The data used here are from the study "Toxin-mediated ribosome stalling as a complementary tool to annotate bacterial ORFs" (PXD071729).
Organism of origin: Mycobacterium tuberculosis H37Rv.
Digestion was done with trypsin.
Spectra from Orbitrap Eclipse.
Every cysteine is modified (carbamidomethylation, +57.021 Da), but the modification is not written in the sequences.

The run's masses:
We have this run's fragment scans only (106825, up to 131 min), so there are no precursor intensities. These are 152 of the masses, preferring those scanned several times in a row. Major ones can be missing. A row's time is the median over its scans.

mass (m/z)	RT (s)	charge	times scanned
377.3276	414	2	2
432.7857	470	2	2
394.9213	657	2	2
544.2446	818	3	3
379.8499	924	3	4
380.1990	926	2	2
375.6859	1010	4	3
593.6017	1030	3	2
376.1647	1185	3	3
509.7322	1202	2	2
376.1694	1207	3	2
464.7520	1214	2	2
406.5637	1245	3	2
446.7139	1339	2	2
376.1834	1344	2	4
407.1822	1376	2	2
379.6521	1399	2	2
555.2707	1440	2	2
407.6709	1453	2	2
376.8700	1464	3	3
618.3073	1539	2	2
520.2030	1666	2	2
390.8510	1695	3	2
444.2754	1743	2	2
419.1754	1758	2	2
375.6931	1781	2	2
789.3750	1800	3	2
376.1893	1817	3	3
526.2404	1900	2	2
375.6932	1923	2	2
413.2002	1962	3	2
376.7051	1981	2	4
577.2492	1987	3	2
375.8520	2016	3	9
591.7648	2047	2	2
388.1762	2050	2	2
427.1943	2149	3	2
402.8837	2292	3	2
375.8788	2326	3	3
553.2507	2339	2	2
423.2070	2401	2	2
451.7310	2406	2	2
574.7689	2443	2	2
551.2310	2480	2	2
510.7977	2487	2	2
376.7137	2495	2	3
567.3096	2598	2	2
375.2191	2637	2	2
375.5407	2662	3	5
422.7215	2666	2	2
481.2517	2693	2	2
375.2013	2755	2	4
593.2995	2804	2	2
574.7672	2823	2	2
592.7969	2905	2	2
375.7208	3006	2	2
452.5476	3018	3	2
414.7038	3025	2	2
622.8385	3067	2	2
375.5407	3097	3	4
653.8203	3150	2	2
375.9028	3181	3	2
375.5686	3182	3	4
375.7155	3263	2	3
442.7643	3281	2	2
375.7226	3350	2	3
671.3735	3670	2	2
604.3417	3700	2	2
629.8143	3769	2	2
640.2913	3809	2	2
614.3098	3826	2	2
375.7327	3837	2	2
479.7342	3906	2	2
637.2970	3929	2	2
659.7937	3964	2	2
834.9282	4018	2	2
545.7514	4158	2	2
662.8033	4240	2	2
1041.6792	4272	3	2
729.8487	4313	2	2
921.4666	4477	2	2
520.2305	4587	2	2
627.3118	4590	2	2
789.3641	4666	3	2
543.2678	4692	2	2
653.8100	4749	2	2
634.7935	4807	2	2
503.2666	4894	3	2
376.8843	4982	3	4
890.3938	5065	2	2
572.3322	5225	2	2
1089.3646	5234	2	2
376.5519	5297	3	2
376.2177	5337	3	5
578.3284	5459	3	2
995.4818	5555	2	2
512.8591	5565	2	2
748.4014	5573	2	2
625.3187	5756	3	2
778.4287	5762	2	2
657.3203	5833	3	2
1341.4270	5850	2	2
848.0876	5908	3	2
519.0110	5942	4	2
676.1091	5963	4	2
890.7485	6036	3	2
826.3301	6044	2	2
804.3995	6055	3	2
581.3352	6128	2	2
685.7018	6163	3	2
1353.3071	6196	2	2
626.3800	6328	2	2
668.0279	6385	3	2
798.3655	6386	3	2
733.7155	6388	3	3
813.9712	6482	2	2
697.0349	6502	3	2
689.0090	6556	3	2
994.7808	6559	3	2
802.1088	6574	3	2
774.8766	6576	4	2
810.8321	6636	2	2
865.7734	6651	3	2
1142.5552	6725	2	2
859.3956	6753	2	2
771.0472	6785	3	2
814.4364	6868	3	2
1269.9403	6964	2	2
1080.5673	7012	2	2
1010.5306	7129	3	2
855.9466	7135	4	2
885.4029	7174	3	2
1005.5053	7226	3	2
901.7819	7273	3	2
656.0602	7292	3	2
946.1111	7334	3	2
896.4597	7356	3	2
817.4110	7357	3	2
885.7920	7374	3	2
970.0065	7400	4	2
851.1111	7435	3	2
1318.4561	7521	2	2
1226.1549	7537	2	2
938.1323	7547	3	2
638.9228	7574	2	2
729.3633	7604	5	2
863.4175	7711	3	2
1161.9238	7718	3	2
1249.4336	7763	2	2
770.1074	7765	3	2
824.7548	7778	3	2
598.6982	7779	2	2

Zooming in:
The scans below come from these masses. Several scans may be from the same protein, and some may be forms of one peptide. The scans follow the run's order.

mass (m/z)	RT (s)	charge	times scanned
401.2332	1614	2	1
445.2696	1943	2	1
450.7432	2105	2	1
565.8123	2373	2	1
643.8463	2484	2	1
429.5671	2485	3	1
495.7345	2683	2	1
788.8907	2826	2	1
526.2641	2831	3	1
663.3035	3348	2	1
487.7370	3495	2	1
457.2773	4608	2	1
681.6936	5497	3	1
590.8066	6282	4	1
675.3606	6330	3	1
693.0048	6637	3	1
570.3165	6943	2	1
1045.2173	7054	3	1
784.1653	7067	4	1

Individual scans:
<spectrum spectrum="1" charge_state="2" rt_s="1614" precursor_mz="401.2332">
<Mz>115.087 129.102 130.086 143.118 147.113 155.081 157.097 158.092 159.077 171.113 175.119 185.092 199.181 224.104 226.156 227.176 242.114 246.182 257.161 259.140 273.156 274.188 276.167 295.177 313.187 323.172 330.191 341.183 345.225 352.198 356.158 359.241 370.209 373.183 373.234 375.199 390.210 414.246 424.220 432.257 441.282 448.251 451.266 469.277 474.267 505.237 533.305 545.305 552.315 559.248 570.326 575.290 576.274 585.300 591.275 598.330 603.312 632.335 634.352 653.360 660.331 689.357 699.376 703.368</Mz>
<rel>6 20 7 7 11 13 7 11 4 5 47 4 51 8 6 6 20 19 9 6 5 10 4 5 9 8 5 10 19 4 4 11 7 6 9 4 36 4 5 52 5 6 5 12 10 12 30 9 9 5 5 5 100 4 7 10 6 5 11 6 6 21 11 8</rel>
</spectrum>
Match: KAGAAIDR [uncertain]
Source protein: Probable dipeptidase PepE (pepE, P9WHS7), if the peptide is right
Interpreted peaks: 158.092 [y1-NH3], 175.119 [y1], 257.161 [b3], 273.156 [y5++], 474.267 [y4], 545.305 [y5], 585.300 [y6-NH3]
Likely co-fragmented peptide: KPGSVTTTSAVR, 3+, precursor 401.90. Ions: 226.156 [b2], 274.188 [y2], 345.225 [y3], 370.209 [b4], 432.257 [y4], 469.277 [b5], 533.305 [y5], 570.326 [b6], 634.352 [y6]

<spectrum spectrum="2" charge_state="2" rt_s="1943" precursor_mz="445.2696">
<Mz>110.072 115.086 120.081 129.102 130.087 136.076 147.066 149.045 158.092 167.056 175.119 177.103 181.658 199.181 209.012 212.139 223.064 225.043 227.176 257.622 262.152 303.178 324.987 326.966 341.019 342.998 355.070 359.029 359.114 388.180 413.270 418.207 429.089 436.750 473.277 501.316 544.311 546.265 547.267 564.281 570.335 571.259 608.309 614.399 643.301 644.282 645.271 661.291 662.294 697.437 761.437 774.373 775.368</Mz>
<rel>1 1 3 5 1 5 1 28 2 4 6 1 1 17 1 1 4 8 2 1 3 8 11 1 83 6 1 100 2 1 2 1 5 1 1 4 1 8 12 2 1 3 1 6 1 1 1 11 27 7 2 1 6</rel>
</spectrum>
Match: KM(+15.99)IAAALR [probable]
Source protein: Large ribosomal subunit protein uL4 (rplD, P9WH85)
Interpreted peaks: 158.092 [y1-NH3], 175.119 [y1], 212.139 [b2-CH4SO], 413.270 [prec-CH4SO++], 436.750 [prec-NH3++], 501.316 [y5], 614.399 [y6], 697.437 [y7-CH4SO], 761.437 [y7]
Likely co-fragmented peptide: LIDGADAGR, 2+, precursor 444.23. Ions: 227.176 [b2], 303.178 [y3], 418.207 [y4], 546.265 [y6], 661.291 [y7], 774.373 [y8]

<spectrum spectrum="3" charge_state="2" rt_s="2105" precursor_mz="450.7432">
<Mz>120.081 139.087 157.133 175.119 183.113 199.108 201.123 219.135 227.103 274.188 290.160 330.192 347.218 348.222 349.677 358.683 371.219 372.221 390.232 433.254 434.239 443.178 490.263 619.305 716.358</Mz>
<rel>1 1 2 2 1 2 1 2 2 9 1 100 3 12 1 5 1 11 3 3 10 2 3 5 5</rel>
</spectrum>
Match: LAPETDVR [secure]
Source protein: CRISPR system endoribonuclease Csm6 (csm6, P71635)
Interpreted peaks: 157.133 [a2], 175.119 [y1], 274.188 [y2], 349.677 [y6-H2O++], 358.683 [y6++], 490.263 [y4], 619.305 [y5], 716.358 [y6]

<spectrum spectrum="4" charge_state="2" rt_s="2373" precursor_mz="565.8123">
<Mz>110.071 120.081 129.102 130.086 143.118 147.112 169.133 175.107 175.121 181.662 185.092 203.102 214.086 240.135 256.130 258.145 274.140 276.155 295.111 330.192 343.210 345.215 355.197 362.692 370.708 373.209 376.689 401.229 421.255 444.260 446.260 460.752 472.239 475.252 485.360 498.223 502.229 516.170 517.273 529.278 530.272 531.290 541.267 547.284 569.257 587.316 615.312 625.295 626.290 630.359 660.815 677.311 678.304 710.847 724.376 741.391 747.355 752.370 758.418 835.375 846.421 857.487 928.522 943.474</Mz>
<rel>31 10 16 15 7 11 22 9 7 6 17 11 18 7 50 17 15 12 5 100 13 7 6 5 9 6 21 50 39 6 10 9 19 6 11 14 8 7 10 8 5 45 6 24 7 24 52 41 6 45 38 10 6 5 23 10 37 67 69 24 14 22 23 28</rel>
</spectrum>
Match: TTAVQVSTPAR [secure]
Source protein: CRISPR system endoribonuclease Csm6 (csm6, P71635)
Interpreted peaks: 175.107 [a2], 175.121 [y1], 185.092 [b2-H2O], 203.102 [b2], 256.130 [b3-H2O], 274.140 [b3], 343.210 [y3], 345.215 [a4], 355.197 [b4-H2O], 370.708 [y7-H2O++], 373.209 [b4], 444.260 [y4], 531.290 [y5], 630.359 [y6], 741.391 [y7-NH3], 758.418 [y7], 857.487 [y8], 928.522 [y9]
Likely co-fragmented peptide: REESLHPVGEDAVEK, 3+, precursor 565.62. Ions: 147.112 [y1], 276.155 [y2], 446.260 [y4], 502.229 [b4], 615.312 [b5], 747.355 [y7], 752.370 [b6], 846.421 [y8], 943.474 [y9]

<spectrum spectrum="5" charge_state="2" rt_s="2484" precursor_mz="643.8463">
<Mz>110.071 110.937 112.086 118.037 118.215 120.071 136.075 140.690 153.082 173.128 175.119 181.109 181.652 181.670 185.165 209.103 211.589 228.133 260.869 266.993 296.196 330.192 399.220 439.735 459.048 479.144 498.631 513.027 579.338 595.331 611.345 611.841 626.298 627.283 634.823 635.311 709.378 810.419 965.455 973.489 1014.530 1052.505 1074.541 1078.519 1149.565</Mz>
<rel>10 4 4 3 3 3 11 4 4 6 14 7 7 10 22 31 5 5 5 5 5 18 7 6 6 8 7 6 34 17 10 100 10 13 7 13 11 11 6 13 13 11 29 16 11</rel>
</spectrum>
Match: IVTYTNPSVHR [secure]
Source protein: CRISPR system endoribonuclease Csm6 (csm6, P71635)
Interpreted peaks: 110.071 [imm(H)], 112.086 [imm(R-NH3)], 136.075 [imm(Y)], 175.119 [y1], 185.165 [a2], 296.196 [b3-H2O], 595.331 [y5], 709.378 [y6], 810.419 [y7], 973.489 [y8], 1074.541 [y9]

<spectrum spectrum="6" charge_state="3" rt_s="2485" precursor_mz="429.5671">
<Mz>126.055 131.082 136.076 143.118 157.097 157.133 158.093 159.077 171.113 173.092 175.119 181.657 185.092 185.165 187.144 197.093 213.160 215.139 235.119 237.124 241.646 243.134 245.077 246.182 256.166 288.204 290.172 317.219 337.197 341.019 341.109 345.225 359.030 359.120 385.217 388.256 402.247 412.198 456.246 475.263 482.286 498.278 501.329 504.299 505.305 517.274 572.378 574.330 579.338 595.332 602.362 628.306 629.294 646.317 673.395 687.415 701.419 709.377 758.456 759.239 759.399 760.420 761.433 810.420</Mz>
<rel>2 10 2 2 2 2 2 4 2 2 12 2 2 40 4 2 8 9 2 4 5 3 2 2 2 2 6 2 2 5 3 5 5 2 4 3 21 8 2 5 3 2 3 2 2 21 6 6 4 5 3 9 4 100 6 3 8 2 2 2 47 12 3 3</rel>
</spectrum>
Same neutral mass as scan 5, at another charge and at about the same time. Shared peaks include scan 5's y1, y5, y6 and y7.
Match: IVTYTNPSVHR [secure]
Source protein: CRISPR system endoribonuclease Csm6 (csm6, P71635)
Interpreted peaks: 136.076 [imm(Y)], 158.093 [y1-NH3], 175.119 [y1], 185.165 [a2], 213.160 [b2], 498.278 [y4], 595.332 [y5], 709.377 [y6], 810.420 [y7]
Likely co-fragmented peptide: SAEALAAVK, 2+, precursor 430.25. Ions: 159.077 [b2], 246.182 [y2], 317.219 [y3], 388.256 [y4], 572.378 [y6], 701.419 [y7]

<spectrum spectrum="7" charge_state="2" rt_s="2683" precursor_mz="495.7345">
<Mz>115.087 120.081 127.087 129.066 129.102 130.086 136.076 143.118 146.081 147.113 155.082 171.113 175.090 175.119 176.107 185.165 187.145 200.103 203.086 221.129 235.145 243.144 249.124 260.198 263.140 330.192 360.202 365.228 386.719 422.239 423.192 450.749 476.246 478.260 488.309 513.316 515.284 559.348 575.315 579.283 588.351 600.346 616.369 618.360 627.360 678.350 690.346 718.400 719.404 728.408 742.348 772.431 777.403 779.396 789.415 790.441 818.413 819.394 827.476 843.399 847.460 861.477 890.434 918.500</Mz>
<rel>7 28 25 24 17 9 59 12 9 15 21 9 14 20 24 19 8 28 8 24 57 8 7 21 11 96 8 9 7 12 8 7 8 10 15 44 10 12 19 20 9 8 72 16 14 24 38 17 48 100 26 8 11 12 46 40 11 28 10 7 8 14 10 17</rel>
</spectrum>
Match: FTYGVM(+15.99)EK [probable]
Source protein: Small ribosomal subunit protein uS4 (rpsD, P9WH35)
Interpreted peaks: 120.081 [imm(F)], 129.102 [y1-H2O], 130.086 [y1-NH3], 136.076 [imm(Y)], 147.113 [y1], 221.129 [a2], 249.124 [b2], 423.192 [y3], 515.284 [y5-CH4SO], 579.283 [y5], 678.350 [y6-CH4SO], 742.348 [y6], 779.396 [y7-CH4SO], 843.399 [y7]
Likely co-fragmented peptide: AMVDVETAR, 2+, precursor 496.25. Ions: 175.119 [y1], 203.086 [b2], 476.246 [y4], 575.315 [y5], 690.346 [y6], 789.415 [y7]

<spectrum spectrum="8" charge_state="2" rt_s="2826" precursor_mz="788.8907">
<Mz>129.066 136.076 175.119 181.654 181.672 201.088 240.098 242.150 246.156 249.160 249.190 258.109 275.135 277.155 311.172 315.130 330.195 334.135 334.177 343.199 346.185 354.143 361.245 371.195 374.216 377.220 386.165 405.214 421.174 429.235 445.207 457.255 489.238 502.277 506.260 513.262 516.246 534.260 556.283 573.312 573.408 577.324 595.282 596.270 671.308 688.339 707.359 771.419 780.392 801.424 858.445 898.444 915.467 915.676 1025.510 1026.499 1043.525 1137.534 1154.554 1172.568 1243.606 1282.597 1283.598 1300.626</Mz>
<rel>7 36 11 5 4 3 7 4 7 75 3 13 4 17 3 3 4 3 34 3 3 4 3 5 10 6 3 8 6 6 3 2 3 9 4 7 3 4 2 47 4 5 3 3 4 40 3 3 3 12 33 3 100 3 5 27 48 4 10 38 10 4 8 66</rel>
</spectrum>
Match: YIGAEQGGIDAQQAR [secure]
Source protein: Putative monooxygenase Rv1533 (Rv1533, O06179)
Interpreted peaks: 129.066 [internal GA], 136.076 [imm(Y)], 175.119 [y1], 201.088 [internal AE], 240.098 [internal EQ-H2O], 242.150 [internal IGA], 246.156 [y2], 249.160 [a2], 258.109 [internal EQ], 277.155 [b2], 315.130 [internal EQG], 334.177 [b3], 371.195 [internal IGAE], 374.216 [y3], 377.220 [a4], 386.165 [internal GAEQ], 405.214 [b4], 502.277 [y4], 506.260 [a5], 513.262 [y10-H2O++], 516.246 [b5-H2O], 534.260 [b5], 556.283 [y5-NH3], 573.312 [y5], 671.308 [y6-NH3], 688.339 [y6], 707.359 [y14++], 801.424 [y7], 858.445 [y8], 898.444 [y9-NH3], 915.467 [y9], 1025.510 [y10-H2O], 1026.499 [y10-NH3], 1043.525 [y10], 1154.554 [y11-H2O], 1172.568 [y11], 1243.606 [y12], 1283.598 [y13-NH3], 1300.626 [y13]

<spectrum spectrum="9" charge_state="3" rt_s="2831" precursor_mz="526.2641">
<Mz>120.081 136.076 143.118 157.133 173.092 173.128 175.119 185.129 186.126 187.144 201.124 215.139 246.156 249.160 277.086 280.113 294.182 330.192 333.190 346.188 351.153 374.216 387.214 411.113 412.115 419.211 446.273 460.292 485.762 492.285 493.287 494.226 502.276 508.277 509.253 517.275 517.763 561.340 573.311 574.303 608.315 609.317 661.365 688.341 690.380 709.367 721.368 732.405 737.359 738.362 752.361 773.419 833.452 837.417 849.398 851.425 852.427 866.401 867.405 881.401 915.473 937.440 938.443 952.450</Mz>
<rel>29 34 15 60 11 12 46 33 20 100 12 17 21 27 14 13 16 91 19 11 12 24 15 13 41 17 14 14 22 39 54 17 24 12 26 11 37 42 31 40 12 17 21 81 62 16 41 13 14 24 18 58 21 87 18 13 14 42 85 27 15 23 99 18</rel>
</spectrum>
Same neutral mass as scan 8, in a different charge state and at about the same time. Recurring here: scan 8's y1, y2, y3, y4, y5, y6 and y9.
Match: YIGAEQGGIDAQQAR [secure]
Source protein: Putative monooxygenase Rv1533 (Rv1533, O06179)
Interpreted peaks: 136.076 [imm(Y)], 175.119 [y1], 246.156 [y2], 249.160 [a2], 374.216 [y3], 502.276 [y4], 573.311 [y5], 688.341 [y6], 915.473 [y9]
Likely co-fragmented peptide: TLM(+15.99)ETTLAR, 2+, precursor 526.28. Ions: 215.139 [b2], 460.292 [y4], 561.340 [y5], 690.380 [y6], 837.417 [y7]

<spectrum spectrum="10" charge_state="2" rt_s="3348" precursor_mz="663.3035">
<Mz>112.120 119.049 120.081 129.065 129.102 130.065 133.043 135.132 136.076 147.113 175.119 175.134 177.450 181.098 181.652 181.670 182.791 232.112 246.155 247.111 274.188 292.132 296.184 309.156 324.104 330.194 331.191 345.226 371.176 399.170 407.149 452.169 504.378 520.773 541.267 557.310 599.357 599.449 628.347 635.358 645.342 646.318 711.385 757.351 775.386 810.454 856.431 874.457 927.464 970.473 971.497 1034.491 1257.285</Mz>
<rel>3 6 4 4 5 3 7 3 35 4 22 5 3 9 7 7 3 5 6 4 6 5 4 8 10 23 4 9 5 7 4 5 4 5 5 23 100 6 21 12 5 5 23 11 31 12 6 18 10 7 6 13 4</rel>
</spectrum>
Match: GAYCVM(+15.99)APDAVR [secure]
Source protein: HTH-type transcriptional regulator Rv0324 (Rv0324, O08446)
Interpreted peaks: 129.065 [b2], 133.043 [imm(C(cam))], 136.076 [imm(Y)], 175.119 [y1], 274.188 [y2], 292.132 [b3], 345.226 [y3], 452.169 [b4], 557.310 [y5], 628.347 [y6], 711.385 [y7-CH4SO], 775.386 [y7], 810.454 [y8-CH4SO], 856.431 [y8-H2O], 874.457 [y8], 1034.491 [y9]

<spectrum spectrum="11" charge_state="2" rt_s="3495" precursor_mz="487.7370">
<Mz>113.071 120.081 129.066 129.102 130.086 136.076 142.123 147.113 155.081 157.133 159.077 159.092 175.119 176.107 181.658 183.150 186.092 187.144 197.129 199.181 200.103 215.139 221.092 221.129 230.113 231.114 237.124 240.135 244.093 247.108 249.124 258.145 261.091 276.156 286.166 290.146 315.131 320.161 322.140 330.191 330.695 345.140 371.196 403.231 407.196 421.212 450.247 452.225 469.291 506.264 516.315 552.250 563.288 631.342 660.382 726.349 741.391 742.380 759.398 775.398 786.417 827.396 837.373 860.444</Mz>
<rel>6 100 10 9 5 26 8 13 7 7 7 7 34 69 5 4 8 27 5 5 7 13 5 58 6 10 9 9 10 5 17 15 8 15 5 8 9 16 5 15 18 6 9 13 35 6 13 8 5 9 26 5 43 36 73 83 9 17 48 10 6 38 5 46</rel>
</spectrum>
Compared with scan 7, this peptide measures about 16.00 Da lighter. The peaks in common include that scan's b2 and y1. Shifted by that mass: that scan's y3 to 407.196, y5 to 563.288, y6 to 726.349, y7 to 827.396.
Match: FTYGVMEK [secure]
Source protein: Small ribosomal subunit protein uS4 (rpsD, P9WH35)
Interpreted peaks: 120.081 [imm(F)], 129.102 [y1-H2O], 130.086 [y1-NH3], 136.076 [imm(Y)], 147.113 [y1], 221.129 [a2], 231.114 [b2-H2O], 249.124 [b2], 258.145 [y2-H2O], 276.156 [y2], 320.161 [internal YGV], 322.140 [internal TYG], 407.196 [y3], 421.212 [internal TYGV], 506.264 [y4], 563.288 [y5], 726.349 [y6], 827.396 [y7]
Likely co-fragmented peptide: ITQDLLDR, 2+, precursor 487.27. Ions: 175.119 [y1], 215.139 [b2], 290.146 [y2], 403.231 [y3], 516.315 [y4], 631.342 [y5], 759.398 [y6], 860.444 [y7]

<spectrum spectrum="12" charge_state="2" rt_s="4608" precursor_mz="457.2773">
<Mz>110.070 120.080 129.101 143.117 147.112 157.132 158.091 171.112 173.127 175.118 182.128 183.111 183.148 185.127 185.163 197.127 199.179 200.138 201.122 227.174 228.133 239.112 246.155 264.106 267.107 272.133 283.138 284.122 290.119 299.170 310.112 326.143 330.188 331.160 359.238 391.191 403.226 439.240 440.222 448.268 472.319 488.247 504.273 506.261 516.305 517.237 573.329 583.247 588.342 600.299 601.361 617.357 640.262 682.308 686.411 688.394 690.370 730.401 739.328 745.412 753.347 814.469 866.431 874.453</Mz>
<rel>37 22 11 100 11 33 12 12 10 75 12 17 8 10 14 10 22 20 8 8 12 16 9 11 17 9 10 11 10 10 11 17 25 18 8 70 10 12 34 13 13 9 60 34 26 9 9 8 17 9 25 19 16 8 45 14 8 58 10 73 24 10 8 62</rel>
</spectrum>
Match: VGALEVLGR [favoured]
Source protein: CRISPR system endoribonuclease Csm6 (csm6, P71635), if the peptide is right
Interpreted peaks: 129.101 [a2], 158.091 [y1-NH3], 175.118 [y1], 200.138 [a3], 228.133 [b3], 448.268 [prec-H2O++], 573.329 [y5], 686.411 [y6], 814.469 [y8]
Likely co-fragmented peptide: GLSTHEGALLSER, 3+, precursor 457.24. Ions: 171.112 [b2], 391.191 [y3], 504.273 [y4], 617.357 [y5], 682.308 [b7], 688.394 [y6], 745.412 [y7], 753.347 [b8], 866.431 [b9], 874.453 [y8]

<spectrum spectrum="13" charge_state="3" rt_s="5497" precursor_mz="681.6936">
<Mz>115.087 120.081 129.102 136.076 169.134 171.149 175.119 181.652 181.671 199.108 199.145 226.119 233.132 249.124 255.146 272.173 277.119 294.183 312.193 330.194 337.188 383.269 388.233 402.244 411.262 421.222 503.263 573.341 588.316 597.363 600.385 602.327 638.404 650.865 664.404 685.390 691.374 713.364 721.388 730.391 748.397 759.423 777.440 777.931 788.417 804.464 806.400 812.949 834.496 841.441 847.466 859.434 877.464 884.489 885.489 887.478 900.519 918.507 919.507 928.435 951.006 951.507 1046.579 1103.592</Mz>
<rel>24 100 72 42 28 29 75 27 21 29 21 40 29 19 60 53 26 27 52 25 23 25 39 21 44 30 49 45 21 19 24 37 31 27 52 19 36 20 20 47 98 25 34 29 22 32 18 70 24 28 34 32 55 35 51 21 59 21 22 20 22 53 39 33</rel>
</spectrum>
Match: AAFEAIRPGVTAEQVDAAAR [secure]
Source protein: Probable dipeptidase PepE (pepE, P9WHS7)
Interpreted peaks: 115.087 [a2], 120.081 [imm(F)], 175.119 [y1], 388.233 [y4], 503.263 [y5], 602.327 [y6], 713.364 [y7-NH3], 721.388 [b14++], 730.391 [y7], 759.423 [b7], 777.440 [y15++], 812.949 [y16++], 859.434 [y8], 877.464 [y17++], 951.006 [y18++]

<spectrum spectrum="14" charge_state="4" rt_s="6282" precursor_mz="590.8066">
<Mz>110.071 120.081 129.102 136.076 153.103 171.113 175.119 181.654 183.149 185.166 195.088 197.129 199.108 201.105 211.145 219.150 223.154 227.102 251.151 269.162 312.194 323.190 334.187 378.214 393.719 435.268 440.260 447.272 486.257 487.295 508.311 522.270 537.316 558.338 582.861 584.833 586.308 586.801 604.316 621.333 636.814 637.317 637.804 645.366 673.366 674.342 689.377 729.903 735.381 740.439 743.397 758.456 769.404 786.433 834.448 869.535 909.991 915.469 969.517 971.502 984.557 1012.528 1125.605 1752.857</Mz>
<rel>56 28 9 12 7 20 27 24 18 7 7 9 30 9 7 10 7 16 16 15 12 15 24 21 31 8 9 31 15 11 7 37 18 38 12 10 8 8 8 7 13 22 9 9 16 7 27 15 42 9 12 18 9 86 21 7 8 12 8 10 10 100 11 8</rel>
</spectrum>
Match: QLVSHGHFNVNGVHVNVPSYR [probable]
Source protein: Small ribosomal subunit protein uS4 (rpsD, P9WH35)
Interpreted peaks: 110.071 [imm(H)], 120.081 [imm(F)], 136.076 [imm(Y)], 175.119 [y1], 486.257 [y8++], 522.270 [y4], 586.308 [prec-H2O++++], 604.316 [b6-H2O], 621.333 [y5], 636.814 [b12-H2O++], 637.317 [b12-NH3++], 735.381 [y6], 834.448 [y7], 971.502 [y8]
Likely co-fragmented peptide: TPLPVHLPEPMAAQLR, 3+, precursor 590.66. Ions: 199.108 [b2], 312.194 [b3], 508.311 [b5], 558.338 [y5], 689.377 [y6], 758.456 [b7], 786.433 [y7], 915.469 [y8], 984.557 [b9], 1012.528 [y9], 1125.605 [y10]

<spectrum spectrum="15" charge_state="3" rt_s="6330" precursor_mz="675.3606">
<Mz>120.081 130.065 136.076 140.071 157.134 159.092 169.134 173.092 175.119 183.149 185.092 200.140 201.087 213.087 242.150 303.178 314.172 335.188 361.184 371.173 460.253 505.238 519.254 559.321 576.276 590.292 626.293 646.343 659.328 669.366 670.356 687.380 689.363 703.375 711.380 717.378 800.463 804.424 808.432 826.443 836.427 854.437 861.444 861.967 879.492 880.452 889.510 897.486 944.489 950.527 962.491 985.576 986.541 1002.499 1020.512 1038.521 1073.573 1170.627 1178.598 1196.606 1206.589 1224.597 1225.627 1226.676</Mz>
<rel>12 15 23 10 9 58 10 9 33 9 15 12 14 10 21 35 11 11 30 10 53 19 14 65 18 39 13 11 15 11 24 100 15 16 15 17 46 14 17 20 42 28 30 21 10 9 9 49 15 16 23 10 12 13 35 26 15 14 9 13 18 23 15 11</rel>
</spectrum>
Match: ETAGERPIPSWLQVVGER [secure]
Source protein: Small ribosomal subunit protein uS4 (rpsD, P9WH35)
Interpreted peaks: 159.092 [imm(W)], 173.092 [internal TA], 175.119 [y1], 185.092 [internal PS], 213.087 [b2-H2O], 335.188 [y6-H2O++], 361.184 [y3], 371.173 [internal PSW], 460.253 [y4], 559.321 [y5], 626.293 [b6-H2O], 670.356 [y6-NH3], 687.380 [y6], 711.380 [internal PSWLQV], 800.463 [y7], 826.443 [a8], 836.427 [b8-H2O], 854.437 [b8], 861.967 [y15++], 897.486 [y16++], 986.541 [y8], 1020.512 [b10-H2O], 1038.521 [b10], 1073.573 [y9], 1170.627 [y10], 1196.606 [a11], 1206.589 [b11-H2O], 1224.597 [b11]
Likely co-fragmented peptide: LAGLQPVAEALTGTIATDQR, 3+, precursor 675.70. Ions: 242.150 [b3], 303.178 [y2], 519.254 [y4], 590.292 [y5], 703.375 [y6], 804.424 [y7], 861.444 [y8], 879.492 [b9], 950.527 [b10], 962.491 [y9]

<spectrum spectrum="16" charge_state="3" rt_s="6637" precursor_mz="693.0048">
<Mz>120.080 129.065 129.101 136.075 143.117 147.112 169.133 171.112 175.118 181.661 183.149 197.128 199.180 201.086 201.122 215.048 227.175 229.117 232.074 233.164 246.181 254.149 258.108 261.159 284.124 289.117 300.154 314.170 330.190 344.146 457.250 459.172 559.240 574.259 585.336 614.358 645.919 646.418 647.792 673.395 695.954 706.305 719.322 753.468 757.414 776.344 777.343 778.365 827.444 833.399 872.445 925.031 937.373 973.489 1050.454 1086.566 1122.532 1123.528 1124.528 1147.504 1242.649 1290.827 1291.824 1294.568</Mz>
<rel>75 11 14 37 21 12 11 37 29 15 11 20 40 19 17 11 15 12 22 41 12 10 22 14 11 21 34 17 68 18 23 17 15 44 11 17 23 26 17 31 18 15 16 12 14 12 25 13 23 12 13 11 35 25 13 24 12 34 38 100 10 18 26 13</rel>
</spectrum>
Match: VAELLGAEFPICAFSHCR [secure]
Source protein: Putative monooxygenase Rv1533 (Rv1533, O06179)
Interpreted peaks: 120.080 [imm(F)], 143.117 [a2], 171.112 [b2], 175.118 [y1], 258.108 [internal GAE], 300.154 [b3], 314.170 [internal AEL], 559.240 [y4], 574.259 [y9++], 647.792 [y10++], 706.305 [y5], 776.344 [y13++], 777.343 [y6], 937.373 [y7], 1050.454 [y8], 1147.504 [y9], 1294.568 [y10]

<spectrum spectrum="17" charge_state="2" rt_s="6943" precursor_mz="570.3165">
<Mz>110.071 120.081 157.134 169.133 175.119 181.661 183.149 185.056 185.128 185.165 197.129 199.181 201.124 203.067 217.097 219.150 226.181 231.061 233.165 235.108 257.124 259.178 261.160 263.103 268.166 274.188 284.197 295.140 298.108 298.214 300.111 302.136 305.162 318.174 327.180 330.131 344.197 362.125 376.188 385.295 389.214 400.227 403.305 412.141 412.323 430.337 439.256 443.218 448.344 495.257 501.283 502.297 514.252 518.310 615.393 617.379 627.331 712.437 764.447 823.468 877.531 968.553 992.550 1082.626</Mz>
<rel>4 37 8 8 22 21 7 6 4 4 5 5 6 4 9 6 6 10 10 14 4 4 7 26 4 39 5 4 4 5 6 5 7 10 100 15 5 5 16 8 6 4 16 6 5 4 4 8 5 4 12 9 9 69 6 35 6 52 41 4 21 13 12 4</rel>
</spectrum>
Match: FDLFVPVFR [secure]
Source protein: CRISPR system endoribonuclease Csm6 (csm6, P71635)
Interpreted peaks: 120.081 [imm(F)], 175.119 [y1], 235.108 [a2], 263.103 [b2], 305.162 [y2-NH3], 344.197 [internal FVP], 376.188 [b3], 501.283 [y4-NH3], 518.310 [y4], 617.379 [y5], 764.447 [y6], 877.531 [y7], 992.550 [y8]
Likely co-fragmented peptide: DDVLAILGAQPLIDVR, 3+, precursor 569.99. Ions: 231.061 [b2], 274.188 [y2], 330.131 [b3], 389.214 [y3], 443.218 [b4], 502.297 [y4], 514.252 [b5], 627.331 [b6], 712.437 [y6], 968.553 [y9]

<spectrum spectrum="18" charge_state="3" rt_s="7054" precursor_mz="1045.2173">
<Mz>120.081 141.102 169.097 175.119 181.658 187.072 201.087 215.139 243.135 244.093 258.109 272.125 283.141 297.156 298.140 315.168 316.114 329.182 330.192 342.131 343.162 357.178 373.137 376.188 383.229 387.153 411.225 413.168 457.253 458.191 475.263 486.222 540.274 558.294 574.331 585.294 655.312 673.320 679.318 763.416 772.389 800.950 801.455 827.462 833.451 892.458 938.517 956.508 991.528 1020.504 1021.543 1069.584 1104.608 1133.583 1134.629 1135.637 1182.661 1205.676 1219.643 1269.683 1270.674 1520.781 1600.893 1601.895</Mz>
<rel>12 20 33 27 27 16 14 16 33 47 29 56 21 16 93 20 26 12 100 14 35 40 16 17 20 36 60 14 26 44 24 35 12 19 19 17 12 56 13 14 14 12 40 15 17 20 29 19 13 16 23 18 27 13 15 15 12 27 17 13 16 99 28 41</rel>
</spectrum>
Match: VDGAIELPAELFDVPANIALM(+15.99)HQVVTAQR [probable]
Source protein: Large ribosomal subunit protein uL4 (rplD, P9WH85)
Interpreted peaks: 120.081 [imm(F)], 175.119 [y1], 272.125 [b3], 315.168 [a4], 343.162 [b4], 457.253 [y4-H2O], 475.263 [y4], 574.331 [y5], 585.294 [b6], 801.455 [y7], 938.517 [y8], 1205.676 [y11-CH4SO], 1269.683 [y11], 1600.893 [y15-CH4SO], 1601.895 [y15-CH4SO 13C]
Likely co-fragmented peptide: DAEAAIPGFDLVEITTCLR, 2+, precursor 1046.03. Ions: 187.072 [b2], 316.114 [b3], 387.153 [b4], 458.191 [b5], 763.416 [y6], 892.458 [y7], 991.528 [y8], 1104.608 [y9], 1219.643 [y10], 1520.781 [y13]

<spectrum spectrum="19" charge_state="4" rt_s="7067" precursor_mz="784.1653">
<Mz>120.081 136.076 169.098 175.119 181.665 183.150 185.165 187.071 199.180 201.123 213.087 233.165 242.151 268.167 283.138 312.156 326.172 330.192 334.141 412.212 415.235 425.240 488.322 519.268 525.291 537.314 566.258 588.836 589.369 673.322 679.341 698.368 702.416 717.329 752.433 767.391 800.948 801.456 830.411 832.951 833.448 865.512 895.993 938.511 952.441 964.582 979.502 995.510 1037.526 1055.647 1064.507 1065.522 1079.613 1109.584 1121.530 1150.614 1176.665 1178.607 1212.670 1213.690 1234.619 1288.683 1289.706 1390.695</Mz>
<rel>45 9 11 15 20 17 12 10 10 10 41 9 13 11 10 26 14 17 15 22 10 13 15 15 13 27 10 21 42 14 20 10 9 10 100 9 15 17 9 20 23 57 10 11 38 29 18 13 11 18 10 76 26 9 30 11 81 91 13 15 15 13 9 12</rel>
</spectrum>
The same neutral mass as scan 18, in a different charge state and at about the same time. The peaks in common include scan 18's y1, y7 and y8.
Match: VDGAIELPAELFDVPANIALM(+15.99)HQVVTAQR [uncertain]
Source protein: Large ribosomal subunit protein uL4 (rplD, P9WH85), if the peptide is right
Interpreted peaks: 120.081 [imm(F)], 175.119 [y1], 698.368 [b7], 800.948 [y15-CH4SO++], 801.456 [y7], 832.951 [y15++], 833.448 [y15++ 13C], 938.511 [y8], 995.510 [b10]

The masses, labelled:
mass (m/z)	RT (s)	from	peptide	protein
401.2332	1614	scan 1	KAGAAIDR (uncertain)	pepE, if the peptide is right
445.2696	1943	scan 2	KM(+15.99)IAAALR	rplD
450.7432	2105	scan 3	LAPETDVR	csm6
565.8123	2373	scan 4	TTAVQVSTPAR	csm6
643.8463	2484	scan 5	IVTYTNPSVHR	csm6
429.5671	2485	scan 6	IVTYTNPSVHR	csm6
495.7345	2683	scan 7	FTYGVM(+15.99)EK	rpsD
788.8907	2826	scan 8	YIGAEQGGIDAQQAR	Rv1533
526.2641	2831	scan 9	YIGAEQGGIDAQQAR	Rv1533
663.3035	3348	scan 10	GAYCVM(+15.99)APDAVR	Rv0324
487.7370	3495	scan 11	FTYGVMEK	rpsD
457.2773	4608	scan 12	VGALEVLGR (uncertain)	csm6, if the peptide is right
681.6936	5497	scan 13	AAFEAIRPGVTAEQVDAAAR	pepE
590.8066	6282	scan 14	QLVSHGHFNVNGVHVNVPSYR	rpsD
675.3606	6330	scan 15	ETAGERPIPSWLQVVGER	rpsD
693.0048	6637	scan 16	VAELLGAEFPICAFSHCR	Rv1533
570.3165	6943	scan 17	FDLFVPVFR	csm6
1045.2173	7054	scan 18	VDGAIELPAELFDVPANIALM(+15.99)HQVVTAQR	rplD
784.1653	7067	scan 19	VDGAIELPAELFDVPANIALM(+15.99)HQVVTAQR (uncertain)	rplD, if the peptide is right

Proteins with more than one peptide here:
- Scans 2 and 18: 2 peptides of Large ribosomal subunit protein uL4 (rplD, P9WH85). These scans cover residues 20-48 and 111-118 of its 223 residues. Scan 19 may belong here too.
- Scans 3, 4, 5, 6 and 17: 4 peptides of CRISPR system endoribonuclease Csm6 (csm6, P71635). These scans cover residues 58-85 and 126-136 of its 415 residues. Scan 12 may belong here too.
- Scans 7, 11, 14 and 15: 3 peptides of Small ribosomal subunit protein uS4 (rpsD, P9WH35). These scans cover residues 58-65, 111-131 and 155-172 of its 201 residues.
- Scans 8, 9 and 16: 2 peptides of Putative monooxygenase Rv1533 (Rv1533, O06179). These scans cover residues 5-22 and 73-87 of its 375 residues.